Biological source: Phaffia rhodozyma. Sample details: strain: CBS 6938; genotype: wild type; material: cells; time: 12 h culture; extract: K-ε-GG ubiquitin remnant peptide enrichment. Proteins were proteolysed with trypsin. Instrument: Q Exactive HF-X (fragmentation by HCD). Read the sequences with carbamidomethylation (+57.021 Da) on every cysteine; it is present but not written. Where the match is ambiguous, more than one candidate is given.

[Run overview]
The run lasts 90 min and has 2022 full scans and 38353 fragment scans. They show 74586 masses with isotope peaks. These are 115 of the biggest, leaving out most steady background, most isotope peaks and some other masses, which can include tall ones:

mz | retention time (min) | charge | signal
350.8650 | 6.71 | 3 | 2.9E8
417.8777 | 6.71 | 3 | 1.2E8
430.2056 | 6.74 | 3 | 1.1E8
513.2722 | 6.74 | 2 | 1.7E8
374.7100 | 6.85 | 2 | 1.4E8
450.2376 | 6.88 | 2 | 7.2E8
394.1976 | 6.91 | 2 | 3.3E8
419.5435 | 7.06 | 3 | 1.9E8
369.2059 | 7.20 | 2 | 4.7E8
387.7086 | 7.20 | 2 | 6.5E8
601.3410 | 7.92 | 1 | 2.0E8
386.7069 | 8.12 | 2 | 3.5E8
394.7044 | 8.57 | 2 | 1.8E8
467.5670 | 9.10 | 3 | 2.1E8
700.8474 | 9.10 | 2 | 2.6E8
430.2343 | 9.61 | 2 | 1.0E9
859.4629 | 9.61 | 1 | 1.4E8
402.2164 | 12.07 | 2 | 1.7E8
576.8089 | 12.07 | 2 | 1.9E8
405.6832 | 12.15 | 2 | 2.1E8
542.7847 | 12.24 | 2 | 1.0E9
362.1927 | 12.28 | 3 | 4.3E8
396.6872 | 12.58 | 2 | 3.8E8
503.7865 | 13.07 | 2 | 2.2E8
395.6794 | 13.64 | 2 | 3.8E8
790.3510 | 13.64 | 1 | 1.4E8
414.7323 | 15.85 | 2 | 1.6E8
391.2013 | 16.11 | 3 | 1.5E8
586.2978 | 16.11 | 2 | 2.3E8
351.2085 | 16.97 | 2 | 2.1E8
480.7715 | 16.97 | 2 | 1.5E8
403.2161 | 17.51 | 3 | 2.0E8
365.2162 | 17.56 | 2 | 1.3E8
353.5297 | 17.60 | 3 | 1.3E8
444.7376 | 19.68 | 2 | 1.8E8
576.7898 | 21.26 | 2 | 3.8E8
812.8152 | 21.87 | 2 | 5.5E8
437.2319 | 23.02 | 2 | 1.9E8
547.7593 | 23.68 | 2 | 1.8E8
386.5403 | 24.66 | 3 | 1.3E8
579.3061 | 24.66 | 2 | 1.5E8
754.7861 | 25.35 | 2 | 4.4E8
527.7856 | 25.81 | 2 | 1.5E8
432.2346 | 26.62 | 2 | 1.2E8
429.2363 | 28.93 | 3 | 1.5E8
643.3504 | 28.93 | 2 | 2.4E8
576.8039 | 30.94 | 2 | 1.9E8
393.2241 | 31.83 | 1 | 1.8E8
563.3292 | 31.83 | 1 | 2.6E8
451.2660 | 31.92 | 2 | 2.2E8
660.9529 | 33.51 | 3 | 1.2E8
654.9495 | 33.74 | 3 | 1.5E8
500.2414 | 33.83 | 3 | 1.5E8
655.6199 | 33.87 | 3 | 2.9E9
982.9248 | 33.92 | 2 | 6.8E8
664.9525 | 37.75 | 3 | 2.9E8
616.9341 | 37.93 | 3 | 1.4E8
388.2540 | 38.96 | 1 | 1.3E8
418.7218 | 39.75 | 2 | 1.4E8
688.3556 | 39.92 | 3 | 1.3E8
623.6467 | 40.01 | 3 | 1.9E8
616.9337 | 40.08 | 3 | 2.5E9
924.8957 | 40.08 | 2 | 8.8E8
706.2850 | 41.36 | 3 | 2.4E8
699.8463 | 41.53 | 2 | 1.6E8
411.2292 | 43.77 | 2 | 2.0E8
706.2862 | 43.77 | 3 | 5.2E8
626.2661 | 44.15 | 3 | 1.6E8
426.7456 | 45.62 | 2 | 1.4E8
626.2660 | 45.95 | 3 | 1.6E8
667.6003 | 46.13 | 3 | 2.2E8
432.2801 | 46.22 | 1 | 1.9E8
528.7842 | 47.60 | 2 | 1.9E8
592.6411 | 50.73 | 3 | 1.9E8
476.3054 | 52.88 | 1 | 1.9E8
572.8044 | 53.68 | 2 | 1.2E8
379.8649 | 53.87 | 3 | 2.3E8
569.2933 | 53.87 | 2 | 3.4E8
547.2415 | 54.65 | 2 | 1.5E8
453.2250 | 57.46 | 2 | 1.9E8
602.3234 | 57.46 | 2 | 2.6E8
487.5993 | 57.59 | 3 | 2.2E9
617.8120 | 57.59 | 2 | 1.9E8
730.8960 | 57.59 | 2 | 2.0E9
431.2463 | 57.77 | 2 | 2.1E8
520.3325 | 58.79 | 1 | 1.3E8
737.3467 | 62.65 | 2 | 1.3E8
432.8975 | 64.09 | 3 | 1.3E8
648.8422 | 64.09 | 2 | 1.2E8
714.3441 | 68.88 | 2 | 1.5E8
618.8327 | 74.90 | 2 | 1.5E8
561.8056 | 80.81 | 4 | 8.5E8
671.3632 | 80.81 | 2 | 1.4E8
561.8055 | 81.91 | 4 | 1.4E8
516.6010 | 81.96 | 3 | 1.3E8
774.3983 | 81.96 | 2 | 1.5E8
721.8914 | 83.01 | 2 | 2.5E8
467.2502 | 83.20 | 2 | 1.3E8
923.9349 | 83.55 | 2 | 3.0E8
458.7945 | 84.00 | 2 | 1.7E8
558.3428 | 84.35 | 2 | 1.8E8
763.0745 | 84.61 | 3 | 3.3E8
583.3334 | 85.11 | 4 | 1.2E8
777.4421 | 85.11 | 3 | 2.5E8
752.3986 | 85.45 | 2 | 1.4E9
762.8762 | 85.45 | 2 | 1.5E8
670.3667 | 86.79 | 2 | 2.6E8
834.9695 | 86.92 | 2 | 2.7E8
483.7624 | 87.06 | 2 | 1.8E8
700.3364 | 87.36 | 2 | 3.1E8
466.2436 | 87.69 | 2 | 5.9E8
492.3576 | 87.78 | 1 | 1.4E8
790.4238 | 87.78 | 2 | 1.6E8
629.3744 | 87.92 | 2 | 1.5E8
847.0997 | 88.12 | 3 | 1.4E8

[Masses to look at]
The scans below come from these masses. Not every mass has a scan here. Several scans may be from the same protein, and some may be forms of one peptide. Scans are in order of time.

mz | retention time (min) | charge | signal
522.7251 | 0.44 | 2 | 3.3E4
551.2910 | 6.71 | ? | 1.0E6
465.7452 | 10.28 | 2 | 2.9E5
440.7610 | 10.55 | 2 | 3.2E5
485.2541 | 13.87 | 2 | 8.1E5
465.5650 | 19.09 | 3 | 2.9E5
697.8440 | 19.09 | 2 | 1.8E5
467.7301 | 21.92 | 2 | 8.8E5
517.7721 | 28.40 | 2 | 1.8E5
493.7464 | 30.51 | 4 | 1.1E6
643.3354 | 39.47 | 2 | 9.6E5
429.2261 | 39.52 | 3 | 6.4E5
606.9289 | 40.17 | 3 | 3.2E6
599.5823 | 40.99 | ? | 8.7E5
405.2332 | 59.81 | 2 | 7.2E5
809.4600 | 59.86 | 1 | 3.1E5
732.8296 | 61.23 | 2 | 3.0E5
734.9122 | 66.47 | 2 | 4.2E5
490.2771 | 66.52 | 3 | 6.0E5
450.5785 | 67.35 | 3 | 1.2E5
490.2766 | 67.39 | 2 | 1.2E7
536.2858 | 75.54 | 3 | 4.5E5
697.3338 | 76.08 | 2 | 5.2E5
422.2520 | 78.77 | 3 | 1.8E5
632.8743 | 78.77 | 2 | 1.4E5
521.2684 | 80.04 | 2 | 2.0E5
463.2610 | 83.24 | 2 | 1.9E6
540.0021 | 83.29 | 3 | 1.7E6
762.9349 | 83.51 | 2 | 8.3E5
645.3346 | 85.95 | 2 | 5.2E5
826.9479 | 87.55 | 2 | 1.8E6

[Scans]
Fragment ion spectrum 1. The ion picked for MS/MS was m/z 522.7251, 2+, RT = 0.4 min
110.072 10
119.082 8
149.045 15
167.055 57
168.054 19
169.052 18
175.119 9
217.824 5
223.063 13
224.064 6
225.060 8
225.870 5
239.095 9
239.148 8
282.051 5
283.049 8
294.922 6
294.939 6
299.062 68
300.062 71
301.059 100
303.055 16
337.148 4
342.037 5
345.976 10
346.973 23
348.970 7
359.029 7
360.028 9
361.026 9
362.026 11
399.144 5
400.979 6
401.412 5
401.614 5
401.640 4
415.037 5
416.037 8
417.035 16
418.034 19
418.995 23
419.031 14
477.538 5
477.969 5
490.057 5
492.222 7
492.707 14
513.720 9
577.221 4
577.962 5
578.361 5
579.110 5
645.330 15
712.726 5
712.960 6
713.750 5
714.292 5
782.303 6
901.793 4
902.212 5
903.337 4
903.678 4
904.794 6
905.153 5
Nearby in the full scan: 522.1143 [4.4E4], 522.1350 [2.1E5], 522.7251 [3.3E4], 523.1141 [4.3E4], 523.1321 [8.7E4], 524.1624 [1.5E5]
Assigned peaks: no assignments
Proposed sequence: none found

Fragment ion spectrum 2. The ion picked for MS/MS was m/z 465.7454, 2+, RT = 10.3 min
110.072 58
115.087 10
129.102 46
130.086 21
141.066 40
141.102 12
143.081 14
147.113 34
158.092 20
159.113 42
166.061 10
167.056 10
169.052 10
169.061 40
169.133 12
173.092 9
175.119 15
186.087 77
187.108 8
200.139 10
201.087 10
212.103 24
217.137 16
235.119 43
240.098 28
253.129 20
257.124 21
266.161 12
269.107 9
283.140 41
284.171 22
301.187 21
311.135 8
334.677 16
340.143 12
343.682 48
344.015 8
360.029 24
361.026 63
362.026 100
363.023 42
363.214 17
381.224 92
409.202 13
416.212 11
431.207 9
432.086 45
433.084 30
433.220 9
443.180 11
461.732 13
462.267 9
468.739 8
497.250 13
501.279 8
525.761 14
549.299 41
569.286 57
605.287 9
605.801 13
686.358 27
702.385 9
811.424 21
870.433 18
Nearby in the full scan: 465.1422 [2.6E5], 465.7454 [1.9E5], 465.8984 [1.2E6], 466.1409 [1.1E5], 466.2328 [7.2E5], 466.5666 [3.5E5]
Assigned peaks: 110.072: immonium H, 158.092: y_1-NH3, 175.119: y_1, 217.137: a_2, 334.677: y_6-H2O++, 343.682: y_6++, 409.202: y_7++, 462.267: y_4, 549.299: y_5, 686.358: y_6
Proposed sequence: IMHSSVTR
Match probability: 90%
Other possibilities: none found
Protein: FACT complex subunit POB3 (A0A0F7SLV7, Phaffia rhodozyma)

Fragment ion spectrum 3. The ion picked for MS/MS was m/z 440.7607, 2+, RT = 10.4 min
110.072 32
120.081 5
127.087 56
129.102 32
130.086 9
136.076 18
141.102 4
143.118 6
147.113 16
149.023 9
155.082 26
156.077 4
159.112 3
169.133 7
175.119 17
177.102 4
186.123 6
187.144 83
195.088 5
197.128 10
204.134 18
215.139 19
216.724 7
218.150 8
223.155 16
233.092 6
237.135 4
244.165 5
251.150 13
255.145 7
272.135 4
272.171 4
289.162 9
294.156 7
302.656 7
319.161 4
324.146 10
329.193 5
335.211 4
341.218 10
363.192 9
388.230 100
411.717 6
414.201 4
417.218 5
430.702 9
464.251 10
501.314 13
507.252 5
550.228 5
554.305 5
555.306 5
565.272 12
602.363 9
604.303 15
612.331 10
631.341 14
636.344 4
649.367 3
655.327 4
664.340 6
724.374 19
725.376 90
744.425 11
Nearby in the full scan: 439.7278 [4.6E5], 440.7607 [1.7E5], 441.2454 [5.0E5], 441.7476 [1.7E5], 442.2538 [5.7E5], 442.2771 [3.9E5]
Assigned peaks: no assignments
Proposed sequence: unassigned

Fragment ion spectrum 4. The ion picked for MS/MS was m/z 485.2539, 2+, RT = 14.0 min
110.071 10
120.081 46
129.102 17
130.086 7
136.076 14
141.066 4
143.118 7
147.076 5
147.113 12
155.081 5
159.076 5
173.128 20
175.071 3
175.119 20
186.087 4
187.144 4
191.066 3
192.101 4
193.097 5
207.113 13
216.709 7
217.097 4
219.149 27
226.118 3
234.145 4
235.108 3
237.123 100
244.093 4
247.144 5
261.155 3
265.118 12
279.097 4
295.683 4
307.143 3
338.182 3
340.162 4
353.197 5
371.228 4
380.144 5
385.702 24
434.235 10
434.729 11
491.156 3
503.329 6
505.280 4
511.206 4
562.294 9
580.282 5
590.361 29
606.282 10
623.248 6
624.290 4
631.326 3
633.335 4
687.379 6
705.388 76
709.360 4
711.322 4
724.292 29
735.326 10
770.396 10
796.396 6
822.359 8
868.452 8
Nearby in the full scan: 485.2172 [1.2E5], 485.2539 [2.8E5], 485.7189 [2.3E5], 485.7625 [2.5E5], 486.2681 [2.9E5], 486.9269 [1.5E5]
Assigned peaks: 136.076: immonium Y, 147.076: int(SS-CO), 175.071: int(SS), 175.119: y_1, 237.123: a_2, 265.118: b_2, 279.097: int(YD), 295.683: y_5++, 353.197: y_6++, 380.144: b_3, 434.729: y_7++, 503.329: y_4, 590.361: y_5, 687.379: y_6-H2O, 705.388: y_6, 868.452: y_7
Proposed sequence: TYDSSLKR
Match probability: 99%
Other possibilities: none found
Protein: Nonsense-mediated mRNA decay 2 protein (A0A0F7SMI2, Phaffia rhodozyma)
Looks chimeric with: TVHQNMLK/2 at m/z 485.76, with 147.113: y_1, 338.182: b_3, 505.280: y_4, 580.282: b_5, 633.335: y_5, 711.322: b_6, 770.396: y_6

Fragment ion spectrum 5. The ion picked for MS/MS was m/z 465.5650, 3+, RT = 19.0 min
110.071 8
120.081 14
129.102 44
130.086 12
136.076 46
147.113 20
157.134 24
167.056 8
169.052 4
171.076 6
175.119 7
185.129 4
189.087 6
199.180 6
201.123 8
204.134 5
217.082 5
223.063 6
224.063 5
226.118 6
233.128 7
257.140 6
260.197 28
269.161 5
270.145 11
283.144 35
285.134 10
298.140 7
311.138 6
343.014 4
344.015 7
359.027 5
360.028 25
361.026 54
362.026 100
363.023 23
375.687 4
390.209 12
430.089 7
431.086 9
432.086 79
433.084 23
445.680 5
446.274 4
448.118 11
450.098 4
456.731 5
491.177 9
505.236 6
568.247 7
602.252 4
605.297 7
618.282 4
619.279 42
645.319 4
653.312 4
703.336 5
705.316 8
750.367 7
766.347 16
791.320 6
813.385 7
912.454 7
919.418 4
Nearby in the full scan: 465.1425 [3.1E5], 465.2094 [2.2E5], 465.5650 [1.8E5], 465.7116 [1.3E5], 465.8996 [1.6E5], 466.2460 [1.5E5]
Assigned peaks: 129.102: y_1-H2O, 130.086: y_1-NH3, 136.076: immonium Y, 147.113: y_1, 189.087: a_2, 217.082: b_2, 260.197: y_2, 375.687: y_6++, 568.247: b_10++, 645.319: b_6, 653.312: y_5, 750.367: y_6
Proposed sequence: TDKGDKPYDDIK
Match probability: 90%
Other possibilities: none found
Protein: peptidylprolyl isomerase (A0A0F7SW00, Phaffia rhodozyma)

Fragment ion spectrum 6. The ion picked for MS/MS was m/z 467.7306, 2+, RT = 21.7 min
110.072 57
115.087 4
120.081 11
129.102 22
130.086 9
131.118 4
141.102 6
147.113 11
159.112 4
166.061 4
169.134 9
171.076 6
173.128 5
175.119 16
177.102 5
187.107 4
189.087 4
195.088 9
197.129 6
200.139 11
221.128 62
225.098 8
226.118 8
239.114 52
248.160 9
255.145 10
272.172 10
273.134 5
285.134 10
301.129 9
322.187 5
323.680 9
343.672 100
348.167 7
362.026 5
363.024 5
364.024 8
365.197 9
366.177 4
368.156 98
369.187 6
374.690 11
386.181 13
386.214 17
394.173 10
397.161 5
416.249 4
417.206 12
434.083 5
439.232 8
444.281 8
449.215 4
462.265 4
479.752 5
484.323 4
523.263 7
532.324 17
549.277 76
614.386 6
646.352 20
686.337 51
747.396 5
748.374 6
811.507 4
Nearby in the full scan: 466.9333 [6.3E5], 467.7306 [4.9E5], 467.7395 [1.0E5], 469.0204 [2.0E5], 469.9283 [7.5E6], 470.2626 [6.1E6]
Assigned peaks: 110.072: immonium H, 120.081: immonium F, 175.119: y_1, 221.128: a_2, 255.145: y_2-NH3, 272.172: y_2, 273.134: int(HY-CO), 285.134: int(FH), 301.129: int(HY), 343.672: y_5++, 369.187: y_3-NH3, 386.181: b_3, 386.214: y_3, 417.206: y_6++, 549.277: y_4, 686.337: y_5
Proposed sequence: TFHYNPR
Match probability: 99%
Other possibilities: none found
Protein: Histone acetyltransferases PCAF/SAGA/ADA, subunit TADA3L/NGG1 (A0A0F7SGZ4, Phaffia rhodozyma)

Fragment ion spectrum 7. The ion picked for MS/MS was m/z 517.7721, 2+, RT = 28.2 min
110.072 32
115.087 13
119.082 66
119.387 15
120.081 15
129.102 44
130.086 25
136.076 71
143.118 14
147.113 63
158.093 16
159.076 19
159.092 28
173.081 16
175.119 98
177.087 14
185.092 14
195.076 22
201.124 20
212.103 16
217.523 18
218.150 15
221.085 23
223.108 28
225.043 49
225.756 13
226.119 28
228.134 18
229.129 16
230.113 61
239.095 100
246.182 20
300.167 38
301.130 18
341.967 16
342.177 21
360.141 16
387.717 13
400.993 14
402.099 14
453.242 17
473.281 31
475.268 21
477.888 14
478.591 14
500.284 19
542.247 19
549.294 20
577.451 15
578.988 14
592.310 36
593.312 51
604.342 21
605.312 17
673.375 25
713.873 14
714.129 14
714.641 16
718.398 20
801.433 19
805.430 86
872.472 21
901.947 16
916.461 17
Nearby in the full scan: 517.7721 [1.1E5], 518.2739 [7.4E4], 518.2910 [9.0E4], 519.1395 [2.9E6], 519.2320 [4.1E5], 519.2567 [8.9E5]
Assigned peaks: 129.102: y_1-H2O, 130.086: y_1-NH3, 147.113: y_1, 212.103: b_2-H2O, 230.113: b_2, 246.182: y_2, 605.312: y_5, 718.398: y_6, 805.430: y_7, 916.461: y_8-NH3
Proposed sequence: TQSLTEEVK
Match probability: 98%
Other possibilities: none found
Protein: Nonsense-mediated mRNA decay 2 protein (A0A0F7SMI2, Phaffia rhodozyma)

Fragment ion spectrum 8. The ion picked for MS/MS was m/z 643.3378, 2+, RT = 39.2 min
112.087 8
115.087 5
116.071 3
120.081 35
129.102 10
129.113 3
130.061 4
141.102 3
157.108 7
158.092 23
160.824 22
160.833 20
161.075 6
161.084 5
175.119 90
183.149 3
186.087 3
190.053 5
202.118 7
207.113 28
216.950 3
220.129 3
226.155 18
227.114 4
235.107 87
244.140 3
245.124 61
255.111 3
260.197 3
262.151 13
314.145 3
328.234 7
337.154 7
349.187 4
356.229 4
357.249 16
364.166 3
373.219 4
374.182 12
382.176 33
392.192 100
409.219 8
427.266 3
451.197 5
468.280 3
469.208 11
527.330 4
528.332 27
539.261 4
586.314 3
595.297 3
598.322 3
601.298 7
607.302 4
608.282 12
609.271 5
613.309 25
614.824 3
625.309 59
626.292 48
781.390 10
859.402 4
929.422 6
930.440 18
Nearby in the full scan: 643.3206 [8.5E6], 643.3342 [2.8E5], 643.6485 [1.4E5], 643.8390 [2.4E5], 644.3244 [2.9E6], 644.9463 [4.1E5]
Assigned peaks: 260.197: y_2, 328.234: a_2, 356.229: b_2, 357.249: y_3, 427.266: b_3, 468.280: y_4-H2O, 859.402: y_7, 929.422: b_7, 930.440: y_8
Proposed sequence: K(gg)LADEEEPKL
Match probability: 90%
Other possibilities: none found
Protein: Uridine permease/thiamine transporter/allantoin transport (A0A0F7STH0, Phaffia rhodozyma)

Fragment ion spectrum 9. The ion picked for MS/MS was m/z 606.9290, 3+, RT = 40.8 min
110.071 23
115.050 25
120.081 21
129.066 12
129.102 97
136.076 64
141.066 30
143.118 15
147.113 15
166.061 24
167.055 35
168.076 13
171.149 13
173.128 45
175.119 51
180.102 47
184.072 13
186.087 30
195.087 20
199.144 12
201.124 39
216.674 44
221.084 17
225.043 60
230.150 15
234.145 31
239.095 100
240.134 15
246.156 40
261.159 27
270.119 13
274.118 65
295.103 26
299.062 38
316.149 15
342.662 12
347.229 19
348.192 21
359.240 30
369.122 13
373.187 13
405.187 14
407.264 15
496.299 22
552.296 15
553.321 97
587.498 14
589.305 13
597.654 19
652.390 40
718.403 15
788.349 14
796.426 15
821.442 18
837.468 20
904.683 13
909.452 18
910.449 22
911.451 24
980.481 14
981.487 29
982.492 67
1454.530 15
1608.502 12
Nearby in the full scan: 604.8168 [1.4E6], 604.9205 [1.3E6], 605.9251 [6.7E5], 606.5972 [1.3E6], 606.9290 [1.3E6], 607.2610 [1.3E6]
Assigned peaks: no assignments
Proposed sequence: unidentified

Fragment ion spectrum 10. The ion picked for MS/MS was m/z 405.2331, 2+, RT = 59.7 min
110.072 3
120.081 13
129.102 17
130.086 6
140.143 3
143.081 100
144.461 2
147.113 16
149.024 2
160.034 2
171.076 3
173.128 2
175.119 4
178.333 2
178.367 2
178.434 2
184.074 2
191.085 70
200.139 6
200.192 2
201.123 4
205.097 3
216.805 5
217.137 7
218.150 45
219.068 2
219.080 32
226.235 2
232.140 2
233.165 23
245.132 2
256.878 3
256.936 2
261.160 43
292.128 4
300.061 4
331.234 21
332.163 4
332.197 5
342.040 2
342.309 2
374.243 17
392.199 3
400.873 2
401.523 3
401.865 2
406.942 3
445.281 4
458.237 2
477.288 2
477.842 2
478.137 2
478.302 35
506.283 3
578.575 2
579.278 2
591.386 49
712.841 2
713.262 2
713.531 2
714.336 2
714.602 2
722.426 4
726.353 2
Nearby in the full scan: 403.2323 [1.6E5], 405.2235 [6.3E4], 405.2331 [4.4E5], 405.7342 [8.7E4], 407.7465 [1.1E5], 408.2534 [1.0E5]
Assigned peaks: 120.081: immonium F, 129.102: y_1-H2O, 130.086: y_1-NH3, 147.113: y_1, 191.085: a_2, 200.139: y_2-H2O, 201.123: y_2-NH3, 217.137: int(MI-CO), 218.150: y_2, 219.080: b_2, 233.165: int(IF-CO), 245.132: int(MI), 261.160: int(IF), 331.234: y_3, 332.163: b_3, 332.197: int(FIA), 374.243: int(IFI), 392.199: int(MIF), 445.281: int(IFIA), 478.302: y_4, 591.386: y_5, 722.426: y_6
Proposed sequence: SMIFIAK
Match probability: 99%
Other possibilities: none found
Protein: FACT complex subunit POB3 (A0A0F7SLV7, Phaffia rhodozyma)

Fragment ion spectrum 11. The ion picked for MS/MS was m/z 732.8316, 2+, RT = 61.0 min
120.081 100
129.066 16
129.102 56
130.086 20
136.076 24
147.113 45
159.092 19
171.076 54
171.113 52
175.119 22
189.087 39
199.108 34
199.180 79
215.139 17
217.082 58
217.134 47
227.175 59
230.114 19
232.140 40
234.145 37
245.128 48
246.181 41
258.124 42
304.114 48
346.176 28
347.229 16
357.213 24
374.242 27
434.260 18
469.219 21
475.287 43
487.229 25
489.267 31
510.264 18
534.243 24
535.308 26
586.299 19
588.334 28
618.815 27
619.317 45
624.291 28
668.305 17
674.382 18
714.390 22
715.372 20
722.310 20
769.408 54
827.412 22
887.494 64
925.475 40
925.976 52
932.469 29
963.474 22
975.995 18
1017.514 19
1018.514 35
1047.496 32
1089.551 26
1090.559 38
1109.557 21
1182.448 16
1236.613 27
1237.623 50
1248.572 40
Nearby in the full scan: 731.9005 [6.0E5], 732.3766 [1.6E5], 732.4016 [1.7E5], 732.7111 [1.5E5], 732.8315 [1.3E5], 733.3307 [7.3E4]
Assigned peaks: 120.081: immonium F, 129.102: y_1-H2O, 130.086: y_1-NH3, 136.076: immonium Y, 147.113: y_1, 189.087: a_2, 217.082: b_2, 234.145: y_2, 347.229: y_3, 434.260: y_4, 535.308: y_5, 769.408: y_7, 932.469: y_8, 1047.496: y_9, 1248.572: y_12
Proposed sequence: TDGGSDYSFTSLSK
Match probability: 99%
Other possibilities: none found
Protein: FACT complex subunit POB3 (A0A0F7SLV7, Phaffia rhodozyma)

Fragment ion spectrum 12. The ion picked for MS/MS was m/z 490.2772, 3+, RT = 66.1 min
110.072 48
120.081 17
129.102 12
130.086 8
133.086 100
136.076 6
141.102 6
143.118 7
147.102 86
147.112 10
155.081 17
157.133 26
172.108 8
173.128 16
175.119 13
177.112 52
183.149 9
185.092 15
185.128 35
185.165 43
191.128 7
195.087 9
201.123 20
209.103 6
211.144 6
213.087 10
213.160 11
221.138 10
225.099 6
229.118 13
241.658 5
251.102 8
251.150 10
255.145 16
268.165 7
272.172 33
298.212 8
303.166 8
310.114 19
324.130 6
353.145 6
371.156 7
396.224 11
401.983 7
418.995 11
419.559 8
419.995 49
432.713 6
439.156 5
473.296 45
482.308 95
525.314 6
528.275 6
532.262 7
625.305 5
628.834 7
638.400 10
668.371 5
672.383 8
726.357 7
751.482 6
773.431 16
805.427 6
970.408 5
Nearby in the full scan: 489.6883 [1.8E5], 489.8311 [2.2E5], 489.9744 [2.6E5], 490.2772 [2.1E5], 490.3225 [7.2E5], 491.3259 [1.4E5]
Assigned peaks: 110.072: immonium H, 120.081: immonium F, 129.102: y_1-H2O, 130.086: y_1-NH3, 147.112: y_1, 185.165: a_2, 213.160: b_2, 419.559: y_12+++, 628.834: y_12++, 672.383: y_6, 773.431: y_7
Proposed sequence: VIPDGTITAAHFVK
Match probability: 90%
Other possibilities: none found
Protein: Immunoreactive mannoprotein MP88 (A0A0F7SI60, Phaffia rhodozyma)

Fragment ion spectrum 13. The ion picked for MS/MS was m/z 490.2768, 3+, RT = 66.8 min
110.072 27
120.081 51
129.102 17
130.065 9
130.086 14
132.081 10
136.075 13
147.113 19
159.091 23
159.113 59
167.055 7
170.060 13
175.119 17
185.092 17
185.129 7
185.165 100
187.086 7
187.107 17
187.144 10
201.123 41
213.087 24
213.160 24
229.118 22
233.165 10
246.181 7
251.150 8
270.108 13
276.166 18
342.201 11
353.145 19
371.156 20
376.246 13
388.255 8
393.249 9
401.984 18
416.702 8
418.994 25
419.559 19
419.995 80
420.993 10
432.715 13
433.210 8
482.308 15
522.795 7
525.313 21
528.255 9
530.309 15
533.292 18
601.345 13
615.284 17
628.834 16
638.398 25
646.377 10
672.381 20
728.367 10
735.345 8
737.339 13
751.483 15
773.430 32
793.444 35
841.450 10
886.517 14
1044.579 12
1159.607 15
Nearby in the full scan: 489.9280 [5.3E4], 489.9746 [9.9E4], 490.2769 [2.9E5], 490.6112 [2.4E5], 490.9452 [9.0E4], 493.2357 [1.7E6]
The same precursor as scan 12. Recurring here: scan 12's b_2, y_1, y_6, y_7, y_12++ and y_12+++.
Assigned peaks: 110.072: immonium H, 120.081: immonium F, 129.102: y_1-H2O, 130.086: y_1-NH3, 147.113: y_1, 185.165: a_2, 213.160: b_2, 246.181: y_2, 270.108: int(PDG), 371.156: int(PDGT), 393.249: y_3, 419.559: y_12+++, 522.795: y_10++, 530.309: y_4, 601.345: y_5, 628.834: y_12++, 672.381: y_6, 773.430: y_7, 886.517: y_8, 1044.579: y_10, 1159.607: y_11
Proposed sequence: VIPDGTITAAHFVK
Match probability: 99%
Other possibilities: none found
Protein: Immunoreactive mannoprotein MP88 (A0A0F7SI60, Phaffia rhodozyma)
Looks chimeric with: DLILHLAGK/2 at m/z 490.30, with 229.118: b_2, 342.201: b_3, 388.255: y_4, 525.313: y_5, 638.398: y_6, 751.483: y_7

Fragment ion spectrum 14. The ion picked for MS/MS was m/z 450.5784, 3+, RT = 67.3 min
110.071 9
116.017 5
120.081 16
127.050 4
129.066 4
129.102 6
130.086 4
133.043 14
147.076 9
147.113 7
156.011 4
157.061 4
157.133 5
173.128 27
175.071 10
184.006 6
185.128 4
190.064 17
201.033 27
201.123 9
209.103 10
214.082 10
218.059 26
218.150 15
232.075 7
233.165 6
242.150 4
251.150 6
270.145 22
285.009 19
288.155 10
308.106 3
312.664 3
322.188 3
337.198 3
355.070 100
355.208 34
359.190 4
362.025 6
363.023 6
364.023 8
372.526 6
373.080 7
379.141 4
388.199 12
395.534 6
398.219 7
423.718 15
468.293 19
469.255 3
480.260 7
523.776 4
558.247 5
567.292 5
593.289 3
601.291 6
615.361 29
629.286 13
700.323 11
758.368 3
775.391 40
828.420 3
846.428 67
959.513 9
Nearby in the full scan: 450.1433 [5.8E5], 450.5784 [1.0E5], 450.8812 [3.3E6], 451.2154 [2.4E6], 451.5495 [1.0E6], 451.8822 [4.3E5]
Assigned peaks: no assignments
Proposed sequence: no confident match
A peptide near this m/z would explain some peaks: GCSSIACFLHAK/3 at m/z 450.88, with 147.113: y_1, 218.059: b_2, 218.150: y_2, 355.208: y_3, 468.293: y_4, 615.361: y_5, 775.391: y_6, 846.428: y_7, 959.513: y_8

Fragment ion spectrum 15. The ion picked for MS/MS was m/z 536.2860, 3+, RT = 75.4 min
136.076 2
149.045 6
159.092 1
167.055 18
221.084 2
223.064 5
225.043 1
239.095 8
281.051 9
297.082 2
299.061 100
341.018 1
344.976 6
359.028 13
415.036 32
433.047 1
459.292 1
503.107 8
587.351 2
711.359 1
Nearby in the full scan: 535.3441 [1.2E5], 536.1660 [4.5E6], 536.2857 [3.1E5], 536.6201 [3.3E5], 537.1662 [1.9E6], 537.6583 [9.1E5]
Assigned peaks: 136.076: immonium Y, 159.092: immonium W, 459.292: y_4, 587.351: y_6, 711.359: b_6-H2O
Proposed sequence: WMNLALYQGAPSKK
Match probability: 60%
Other possibilities: another sequence or form [40%]
Protein: peptidylprolyl isomerase (A0A0F7SW00, Phaffia rhodozyma), if the peptide is right

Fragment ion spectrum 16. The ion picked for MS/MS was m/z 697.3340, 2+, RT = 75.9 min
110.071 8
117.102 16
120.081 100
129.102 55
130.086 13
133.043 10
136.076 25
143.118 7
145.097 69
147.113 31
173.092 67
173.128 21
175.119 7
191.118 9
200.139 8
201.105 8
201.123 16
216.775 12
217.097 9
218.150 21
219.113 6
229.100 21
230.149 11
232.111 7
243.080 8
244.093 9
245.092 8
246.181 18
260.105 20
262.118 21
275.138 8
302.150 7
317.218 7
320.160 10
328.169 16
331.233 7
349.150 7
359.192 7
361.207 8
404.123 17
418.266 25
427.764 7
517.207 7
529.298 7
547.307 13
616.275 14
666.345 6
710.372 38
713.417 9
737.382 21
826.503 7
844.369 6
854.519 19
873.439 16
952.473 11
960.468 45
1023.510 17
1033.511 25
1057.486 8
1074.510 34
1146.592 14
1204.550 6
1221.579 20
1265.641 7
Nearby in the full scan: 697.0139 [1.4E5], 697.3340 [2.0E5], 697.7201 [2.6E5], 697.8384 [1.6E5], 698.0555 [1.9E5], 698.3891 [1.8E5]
Assigned peaks: 120.081: immonium F, 129.102: y_1-H2O, 130.086: y_1-NH3, 136.076: immonium Y, 145.097: a_2, 147.113: y_1, 173.092: b_2, 191.118: int(AF-CO), 200.139: y_2-H2O, 201.123: y_2-NH3, 218.150: y_2, 219.113: int(AF), 262.118: int(FN), 302.150: b_3-H2O, 320.160: b_3, 331.233: y_3, 349.150: int(FNS), 418.266: y_4, 529.298: y_5-H2O, 547.307: y_5, 710.372: y_6, 873.439: y_7, 960.468: y_8, 1057.486: y_9-NH3, 1074.510: y_9, 1204.550: y_10-NH3, 1221.579: y_10
Proposed sequence: TAFNSYYESLAK
Match probability: 99%
Other possibilities: none found
Protein: Nonsense-mediated mRNA decay 2 protein (A0A0F7SMI2, Phaffia rhodozyma)

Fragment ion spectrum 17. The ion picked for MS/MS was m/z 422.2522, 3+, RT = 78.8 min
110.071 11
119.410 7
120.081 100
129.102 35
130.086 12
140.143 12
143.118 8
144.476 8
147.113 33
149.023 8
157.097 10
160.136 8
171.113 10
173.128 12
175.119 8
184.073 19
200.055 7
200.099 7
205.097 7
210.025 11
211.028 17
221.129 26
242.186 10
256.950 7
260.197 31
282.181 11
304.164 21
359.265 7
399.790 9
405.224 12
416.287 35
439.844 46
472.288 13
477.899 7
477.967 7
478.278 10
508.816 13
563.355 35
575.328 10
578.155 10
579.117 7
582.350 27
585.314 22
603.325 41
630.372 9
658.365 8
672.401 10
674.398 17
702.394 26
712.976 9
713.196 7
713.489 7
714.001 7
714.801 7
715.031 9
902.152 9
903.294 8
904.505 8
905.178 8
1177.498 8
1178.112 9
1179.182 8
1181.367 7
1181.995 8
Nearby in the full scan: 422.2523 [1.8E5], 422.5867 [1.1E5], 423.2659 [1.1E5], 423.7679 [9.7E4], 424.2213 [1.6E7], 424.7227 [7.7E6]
Assigned peaks: 120.081: immonium F, 129.102: y_1-H2O, 130.086: y_1-NH3, 147.113: y_1, 157.097: int(GV), 205.097: int(FG), 221.129: a_2, 242.186: y_2-H2O, 260.197: y_2, 282.181: y_5++, 304.164: int(VFG), 359.265: y_3, 405.224: b_3, 416.287: y_4, 508.816: y_9++, 563.355: y_5, 575.328: a_5, 582.350: y_10++, 585.314: b_5-H2O, 603.325: b_5, 674.398: a_6, 702.394: b_6
Proposed sequence: TFRPTVFGVLK
Match probability: 99%
Other possibilities: none found
Protein: histidine kinase (A0A0F7SQS6, Phaffia rhodozyma)

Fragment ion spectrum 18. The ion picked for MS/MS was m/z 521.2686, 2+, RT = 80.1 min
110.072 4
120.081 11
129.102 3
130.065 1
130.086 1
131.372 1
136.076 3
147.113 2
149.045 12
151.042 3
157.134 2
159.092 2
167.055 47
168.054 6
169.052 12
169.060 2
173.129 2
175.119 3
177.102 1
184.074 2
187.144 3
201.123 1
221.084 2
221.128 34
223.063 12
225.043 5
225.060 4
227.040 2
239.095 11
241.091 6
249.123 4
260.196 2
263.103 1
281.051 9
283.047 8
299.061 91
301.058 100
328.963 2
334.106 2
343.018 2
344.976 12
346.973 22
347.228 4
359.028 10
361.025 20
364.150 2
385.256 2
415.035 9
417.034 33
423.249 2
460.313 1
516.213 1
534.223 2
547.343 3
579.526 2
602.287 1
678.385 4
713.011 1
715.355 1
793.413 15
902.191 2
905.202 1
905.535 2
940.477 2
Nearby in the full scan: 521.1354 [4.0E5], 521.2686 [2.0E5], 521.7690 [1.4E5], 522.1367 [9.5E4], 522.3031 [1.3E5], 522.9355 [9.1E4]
Assigned peaks: 120.081: immonium F, 129.102: y_1-H2O, 130.086: y_1-NH3, 147.113: y_1, 221.128: a_2, 249.123: b_2, 260.196: y_2, 347.228: y_3, 364.150: b_3, 460.313: y_4, 547.343: y_5, 678.385: y_6, 793.413: y_7, 940.477: y_8
Proposed sequence: TFDMSISLK
Match probability: 99%
Other possibilities: none found
Protein: FACT complex subunit POB3 (A0A0F7SLV7, Phaffia rhodozyma)

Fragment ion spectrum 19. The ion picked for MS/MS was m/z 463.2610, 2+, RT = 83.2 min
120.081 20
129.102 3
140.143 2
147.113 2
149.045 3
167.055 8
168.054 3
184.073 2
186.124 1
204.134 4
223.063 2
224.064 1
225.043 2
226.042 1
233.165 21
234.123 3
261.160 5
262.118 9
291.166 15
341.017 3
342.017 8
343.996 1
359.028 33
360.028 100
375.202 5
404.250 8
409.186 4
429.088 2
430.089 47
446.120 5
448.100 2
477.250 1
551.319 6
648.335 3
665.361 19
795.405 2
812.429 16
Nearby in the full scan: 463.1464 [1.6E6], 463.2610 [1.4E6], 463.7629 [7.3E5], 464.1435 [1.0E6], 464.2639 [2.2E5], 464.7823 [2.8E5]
Assigned peaks: 120.081: immonium F, 129.102: y_1-H2O, 147.113: y_1, 186.124: y_2-H2O, 204.134: y_2, 233.165: a_2, 261.160: b_2, 291.166: y_3, 375.202: b_3, 404.250: y_4, 409.186: int(FNF), 551.319: y_5, 648.335: y_6-NH3, 665.361: y_6, 795.405: y_7-NH3, 812.429: y_7
Proposed sequence: IFNFLSGK
Match probability: 99%
Other possibilities: none found
Protein: peptidylprolyl isomerase (A0A0F7SW00, Phaffia rhodozyma)

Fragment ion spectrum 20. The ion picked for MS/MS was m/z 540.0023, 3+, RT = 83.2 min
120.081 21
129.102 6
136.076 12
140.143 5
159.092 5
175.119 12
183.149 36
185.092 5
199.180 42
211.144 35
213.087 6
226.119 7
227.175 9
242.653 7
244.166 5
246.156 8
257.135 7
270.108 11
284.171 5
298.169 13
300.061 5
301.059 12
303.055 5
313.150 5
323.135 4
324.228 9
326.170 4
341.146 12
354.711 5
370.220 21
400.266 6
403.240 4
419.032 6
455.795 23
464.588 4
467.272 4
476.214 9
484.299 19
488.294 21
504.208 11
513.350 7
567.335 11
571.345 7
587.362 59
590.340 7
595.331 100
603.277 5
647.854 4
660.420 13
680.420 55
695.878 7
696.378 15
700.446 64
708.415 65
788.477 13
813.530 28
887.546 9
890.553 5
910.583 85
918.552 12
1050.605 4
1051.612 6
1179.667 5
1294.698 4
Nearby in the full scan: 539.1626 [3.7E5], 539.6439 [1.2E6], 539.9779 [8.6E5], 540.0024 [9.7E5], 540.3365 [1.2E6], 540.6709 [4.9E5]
Assigned peaks: no assignments
Proposed sequence: no confident match

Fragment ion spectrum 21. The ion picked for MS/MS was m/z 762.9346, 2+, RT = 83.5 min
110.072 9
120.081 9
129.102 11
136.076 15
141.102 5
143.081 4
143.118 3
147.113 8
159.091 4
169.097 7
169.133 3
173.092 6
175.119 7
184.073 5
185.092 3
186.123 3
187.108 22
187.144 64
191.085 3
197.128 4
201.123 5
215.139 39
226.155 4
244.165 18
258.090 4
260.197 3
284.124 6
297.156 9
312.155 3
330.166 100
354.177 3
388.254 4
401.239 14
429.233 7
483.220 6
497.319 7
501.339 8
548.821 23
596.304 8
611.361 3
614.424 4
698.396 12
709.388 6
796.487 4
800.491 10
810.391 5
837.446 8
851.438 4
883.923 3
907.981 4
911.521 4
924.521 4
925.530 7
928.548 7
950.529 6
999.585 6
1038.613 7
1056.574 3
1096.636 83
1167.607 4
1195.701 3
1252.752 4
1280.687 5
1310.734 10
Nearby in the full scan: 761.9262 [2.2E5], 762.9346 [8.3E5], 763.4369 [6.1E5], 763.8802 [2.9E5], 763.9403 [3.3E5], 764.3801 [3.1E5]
Assigned peaks: 129.102: y_1-H2O, 141.102: int(PA-CO), 147.113: y_1, 169.097: int(PA), 187.144: a_2, 197.128: b_2-H2O, 215.139: b_2, 260.197: y_2, 297.156: int(PAQ), 312.155: b_3-H2O, 330.166: b_3, 354.177: int(PAQG), 388.254: y_3, 401.239: a_4, 429.233: b_4, 483.220: int(PAQGE), 501.339: y_4, 548.821: y_10++, 596.304: int(PAQGEI), 614.424: y_5, 800.491: y_7, 911.521: y_8-NH3, 928.548: y_8, 999.585: y_9, 1096.636: y_10, 1195.701: y_11, 1310.734: y_12
Proposed sequence: TIDVPAQGEILQLK
Match probability: 99%
Other possibilities: none found
Protein: histidine kinase (A0A0F7SQS6, Phaffia rhodozyma)

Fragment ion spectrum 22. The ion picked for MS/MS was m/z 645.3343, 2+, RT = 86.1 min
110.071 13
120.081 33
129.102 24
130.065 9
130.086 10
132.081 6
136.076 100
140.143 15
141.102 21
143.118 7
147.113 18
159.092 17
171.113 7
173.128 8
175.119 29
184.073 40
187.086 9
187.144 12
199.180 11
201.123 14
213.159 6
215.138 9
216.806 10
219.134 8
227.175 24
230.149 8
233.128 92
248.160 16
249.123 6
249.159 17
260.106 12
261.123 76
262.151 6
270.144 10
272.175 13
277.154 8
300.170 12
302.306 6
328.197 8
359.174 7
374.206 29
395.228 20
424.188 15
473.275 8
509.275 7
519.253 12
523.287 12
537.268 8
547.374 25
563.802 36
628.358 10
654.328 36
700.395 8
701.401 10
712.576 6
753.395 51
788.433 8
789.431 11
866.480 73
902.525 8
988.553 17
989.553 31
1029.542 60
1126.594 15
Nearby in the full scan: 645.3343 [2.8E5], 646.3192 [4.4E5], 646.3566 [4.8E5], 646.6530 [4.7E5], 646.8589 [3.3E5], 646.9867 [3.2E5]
Assigned peaks: 120.081: immonium F, 129.102: y_1-H2O, 130.086: y_1-NH3, 136.076: immonium Y, 147.113: y_1, 213.159: int(LV), 230.149: y_2-H2O, 233.128: a_2, 248.160: y_2, 249.123: int(FT), 249.159: int(YL-CO), 260.106: int(MQ), 261.123: b_2, 277.154: int(YL), 359.174: int(VMQ), 374.206: int(PYL), 395.228: y_3, 424.188: b_3, 473.275: int(PYLV), 509.275: a_4, 523.287: y_4, 537.268: b_4, 563.802: y_9++, 654.328: y_5, 753.395: y_6, 866.480: y_7, 1029.542: y_8, 1126.594: y_9
Proposed sequence: YPYLVMQFTK
Match probability: 99%
Other possibilities: none found
Protein: FACT complex subunit POB3 (A0A0F7SLV7, Phaffia rhodozyma)

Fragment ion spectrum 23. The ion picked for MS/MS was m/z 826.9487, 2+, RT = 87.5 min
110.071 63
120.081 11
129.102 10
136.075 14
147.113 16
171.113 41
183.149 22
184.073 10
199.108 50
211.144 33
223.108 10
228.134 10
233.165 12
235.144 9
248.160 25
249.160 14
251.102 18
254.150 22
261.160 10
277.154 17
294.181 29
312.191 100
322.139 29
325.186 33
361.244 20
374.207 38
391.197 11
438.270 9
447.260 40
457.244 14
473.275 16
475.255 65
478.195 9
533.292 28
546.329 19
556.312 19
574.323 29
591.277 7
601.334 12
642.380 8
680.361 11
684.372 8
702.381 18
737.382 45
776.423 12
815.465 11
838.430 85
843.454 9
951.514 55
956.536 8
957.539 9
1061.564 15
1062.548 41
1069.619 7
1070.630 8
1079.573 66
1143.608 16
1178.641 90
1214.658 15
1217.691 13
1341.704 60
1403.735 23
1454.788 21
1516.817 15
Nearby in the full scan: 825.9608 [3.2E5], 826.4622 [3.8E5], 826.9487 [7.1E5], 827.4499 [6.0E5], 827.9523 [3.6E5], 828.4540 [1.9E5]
Assigned peaks: 120.081: immonium F, 129.102: y_1-H2O, 136.075: immonium Y, 147.113: y_1, 171.113: a_2, 183.149: int(PL-CO), 199.108: b_2, 211.144: int(PL), 228.134: int(VQ), 248.160: y_2, 249.160: int(LY-CO), 277.154: int(LY), 294.181: b_3-H2O, 312.191: b_3, 361.244: y_3, 374.207: int(PLY), 391.197: int(YVQ), 447.260: a_4, 457.244: b_4-H2O, 473.275: int(PLYV), 475.255: b_4, 533.292: y_5, 546.329: a_5, 556.312: b_5-H2O, 574.323: b_5, 601.334: int(PLYVQ), 680.361: y_6, 684.372: b_6-H2O, 702.381: b_6, 737.382: y_7, 776.423: y_14++, 815.465: b_7, 838.430: y_8, 951.514: y_9, 1061.564: y_10-H2O, 1062.548: y_10-NH3, 1079.573: y_10, 1178.641: y_11, 1341.704: y_12, 1454.788: y_13
Proposed sequence: TPLYVQITGFGDLTK
Match probability: 99%
Other possibilities: none found
Protein: Immunoreactive mannoprotein MP88 (A0A0F7SI60, Phaffia rhodozyma)

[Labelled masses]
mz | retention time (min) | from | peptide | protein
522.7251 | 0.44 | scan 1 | unassigned | -
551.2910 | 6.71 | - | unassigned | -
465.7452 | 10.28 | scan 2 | IMHSSVTR | FACT complex subunit POB3 (A0A0F7SLV7)
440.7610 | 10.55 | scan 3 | unassigned | -
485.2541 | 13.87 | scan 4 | TYDSSLKR | Nonsense-mediated mRNA decay 2 protein (A0A0F7SMI2)
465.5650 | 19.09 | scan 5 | TDKGDKPYDDIK | peptidylprolyl isomerase (A0A0F7SW00)
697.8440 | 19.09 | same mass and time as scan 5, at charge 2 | TDKGDKPYDDIK | peptidylprolyl isomerase (A0A0F7SW00)
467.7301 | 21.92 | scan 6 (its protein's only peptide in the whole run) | TFHYNPR | Histone acetyltransferases PCAF/SAGA/ADA, subunit TADA3L/NGG1 (A0A0F7SGZ4) (rests on one peptide)
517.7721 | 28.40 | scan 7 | TQSLTEEVK | Nonsense-mediated mRNA decay 2 protein (A0A0F7SMI2)
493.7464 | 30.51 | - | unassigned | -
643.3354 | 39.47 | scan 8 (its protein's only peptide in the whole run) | K(gg)LADEEEPKL | Uridine permease/thiamine transporter/allantoin transport (A0A0F7STH0) (rests on one peptide)
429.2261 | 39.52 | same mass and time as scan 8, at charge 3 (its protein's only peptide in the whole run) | K(gg)LADEEEPKL | Uridine permease/thiamine transporter/allantoin transport (A0A0F7STH0) (rests on one peptide)
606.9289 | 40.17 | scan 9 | unassigned | -
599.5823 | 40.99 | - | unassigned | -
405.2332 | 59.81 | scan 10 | SMIFIAK | FACT complex subunit POB3 (A0A0F7SLV7)
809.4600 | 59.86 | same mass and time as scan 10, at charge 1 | SMIFIAK | FACT complex subunit POB3 (A0A0F7SLV7)
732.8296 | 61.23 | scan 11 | TDGGSDYSFTSLSK | FACT complex subunit POB3 (A0A0F7SLV7)
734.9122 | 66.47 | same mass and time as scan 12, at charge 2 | VIPDGTITAAHFVK | Immunoreactive mannoprotein MP88 (A0A0F7SI60)
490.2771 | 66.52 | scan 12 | VIPDGTITAAHFVK | Immunoreactive mannoprotein MP88 (A0A0F7SI60)
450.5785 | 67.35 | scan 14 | unassigned | -
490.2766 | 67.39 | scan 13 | VIPDGTITAAHFVK | Immunoreactive mannoprotein MP88 (A0A0F7SI60)
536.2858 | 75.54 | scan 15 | WMNLALYQGAPSKK (uncertain) | peptidylprolyl isomerase (A0A0F7SW00), if the peptide is right
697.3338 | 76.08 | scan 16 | TAFNSYYESLAK | Nonsense-mediated mRNA decay 2 protein (A0A0F7SMI2)
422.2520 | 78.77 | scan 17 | TFRPTVFGVLK | histidine kinase (A0A0F7SQS6)
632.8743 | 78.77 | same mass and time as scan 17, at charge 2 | TFRPTVFGVLK | histidine kinase (A0A0F7SQS6)
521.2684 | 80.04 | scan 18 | TFDMSISLK | FACT complex subunit POB3 (A0A0F7SLV7)
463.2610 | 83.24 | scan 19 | IFNFLSGK | peptidylprolyl isomerase (A0A0F7SW00)
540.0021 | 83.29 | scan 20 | unassigned | -
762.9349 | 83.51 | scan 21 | TIDVPAQGEILQLK | histidine kinase (A0A0F7SQS6)
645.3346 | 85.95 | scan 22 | YPYLVMQFTK | FACT complex subunit POB3 (A0A0F7SLV7)
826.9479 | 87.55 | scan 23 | TPLYVQITGFGDLTK | Immunoreactive mannoprotein MP88 (A0A0F7SI60)

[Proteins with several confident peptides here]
- Scans 2, 10, 11, 18 and 22: 5 peptides of FACT complex subunit POB3 (A0A0F7SLV7, Phaffia rhodozyma). These scans cover residues 259-266, 295-304, 380-386, 413-421 and 424-437 of its 583 residues.
- Scans 4, 7 and 16: 3 peptides of Nonsense-mediated mRNA decay 2 protein (A0A0F7SMI2, Phaffia rhodozyma). These scans cover residues 34-41, 241-249 and 273-284 of its 1155 residues.
- Scans 5 and 19: 2 peptides of peptidylprolyl isomerase (A0A0F7SW00, Phaffia rhodozyma). These scans cover residues 358-365 and 681-692 of its 700 residues. Scan 15 may belong here too.
- Scans 12, 13 and 23: 2 peptides of Immunoreactive mannoprotein MP88 (A0A0F7SI60, Phaffia rhodozyma). These scans cover residues 88-116 of its 402 residues.
- Scans 17 and 21: 2 peptides of histidine kinase (A0A0F7SQS6, Phaffia rhodozyma). These scans cover residues 600-613 and 995-1005 of its 1467 residues.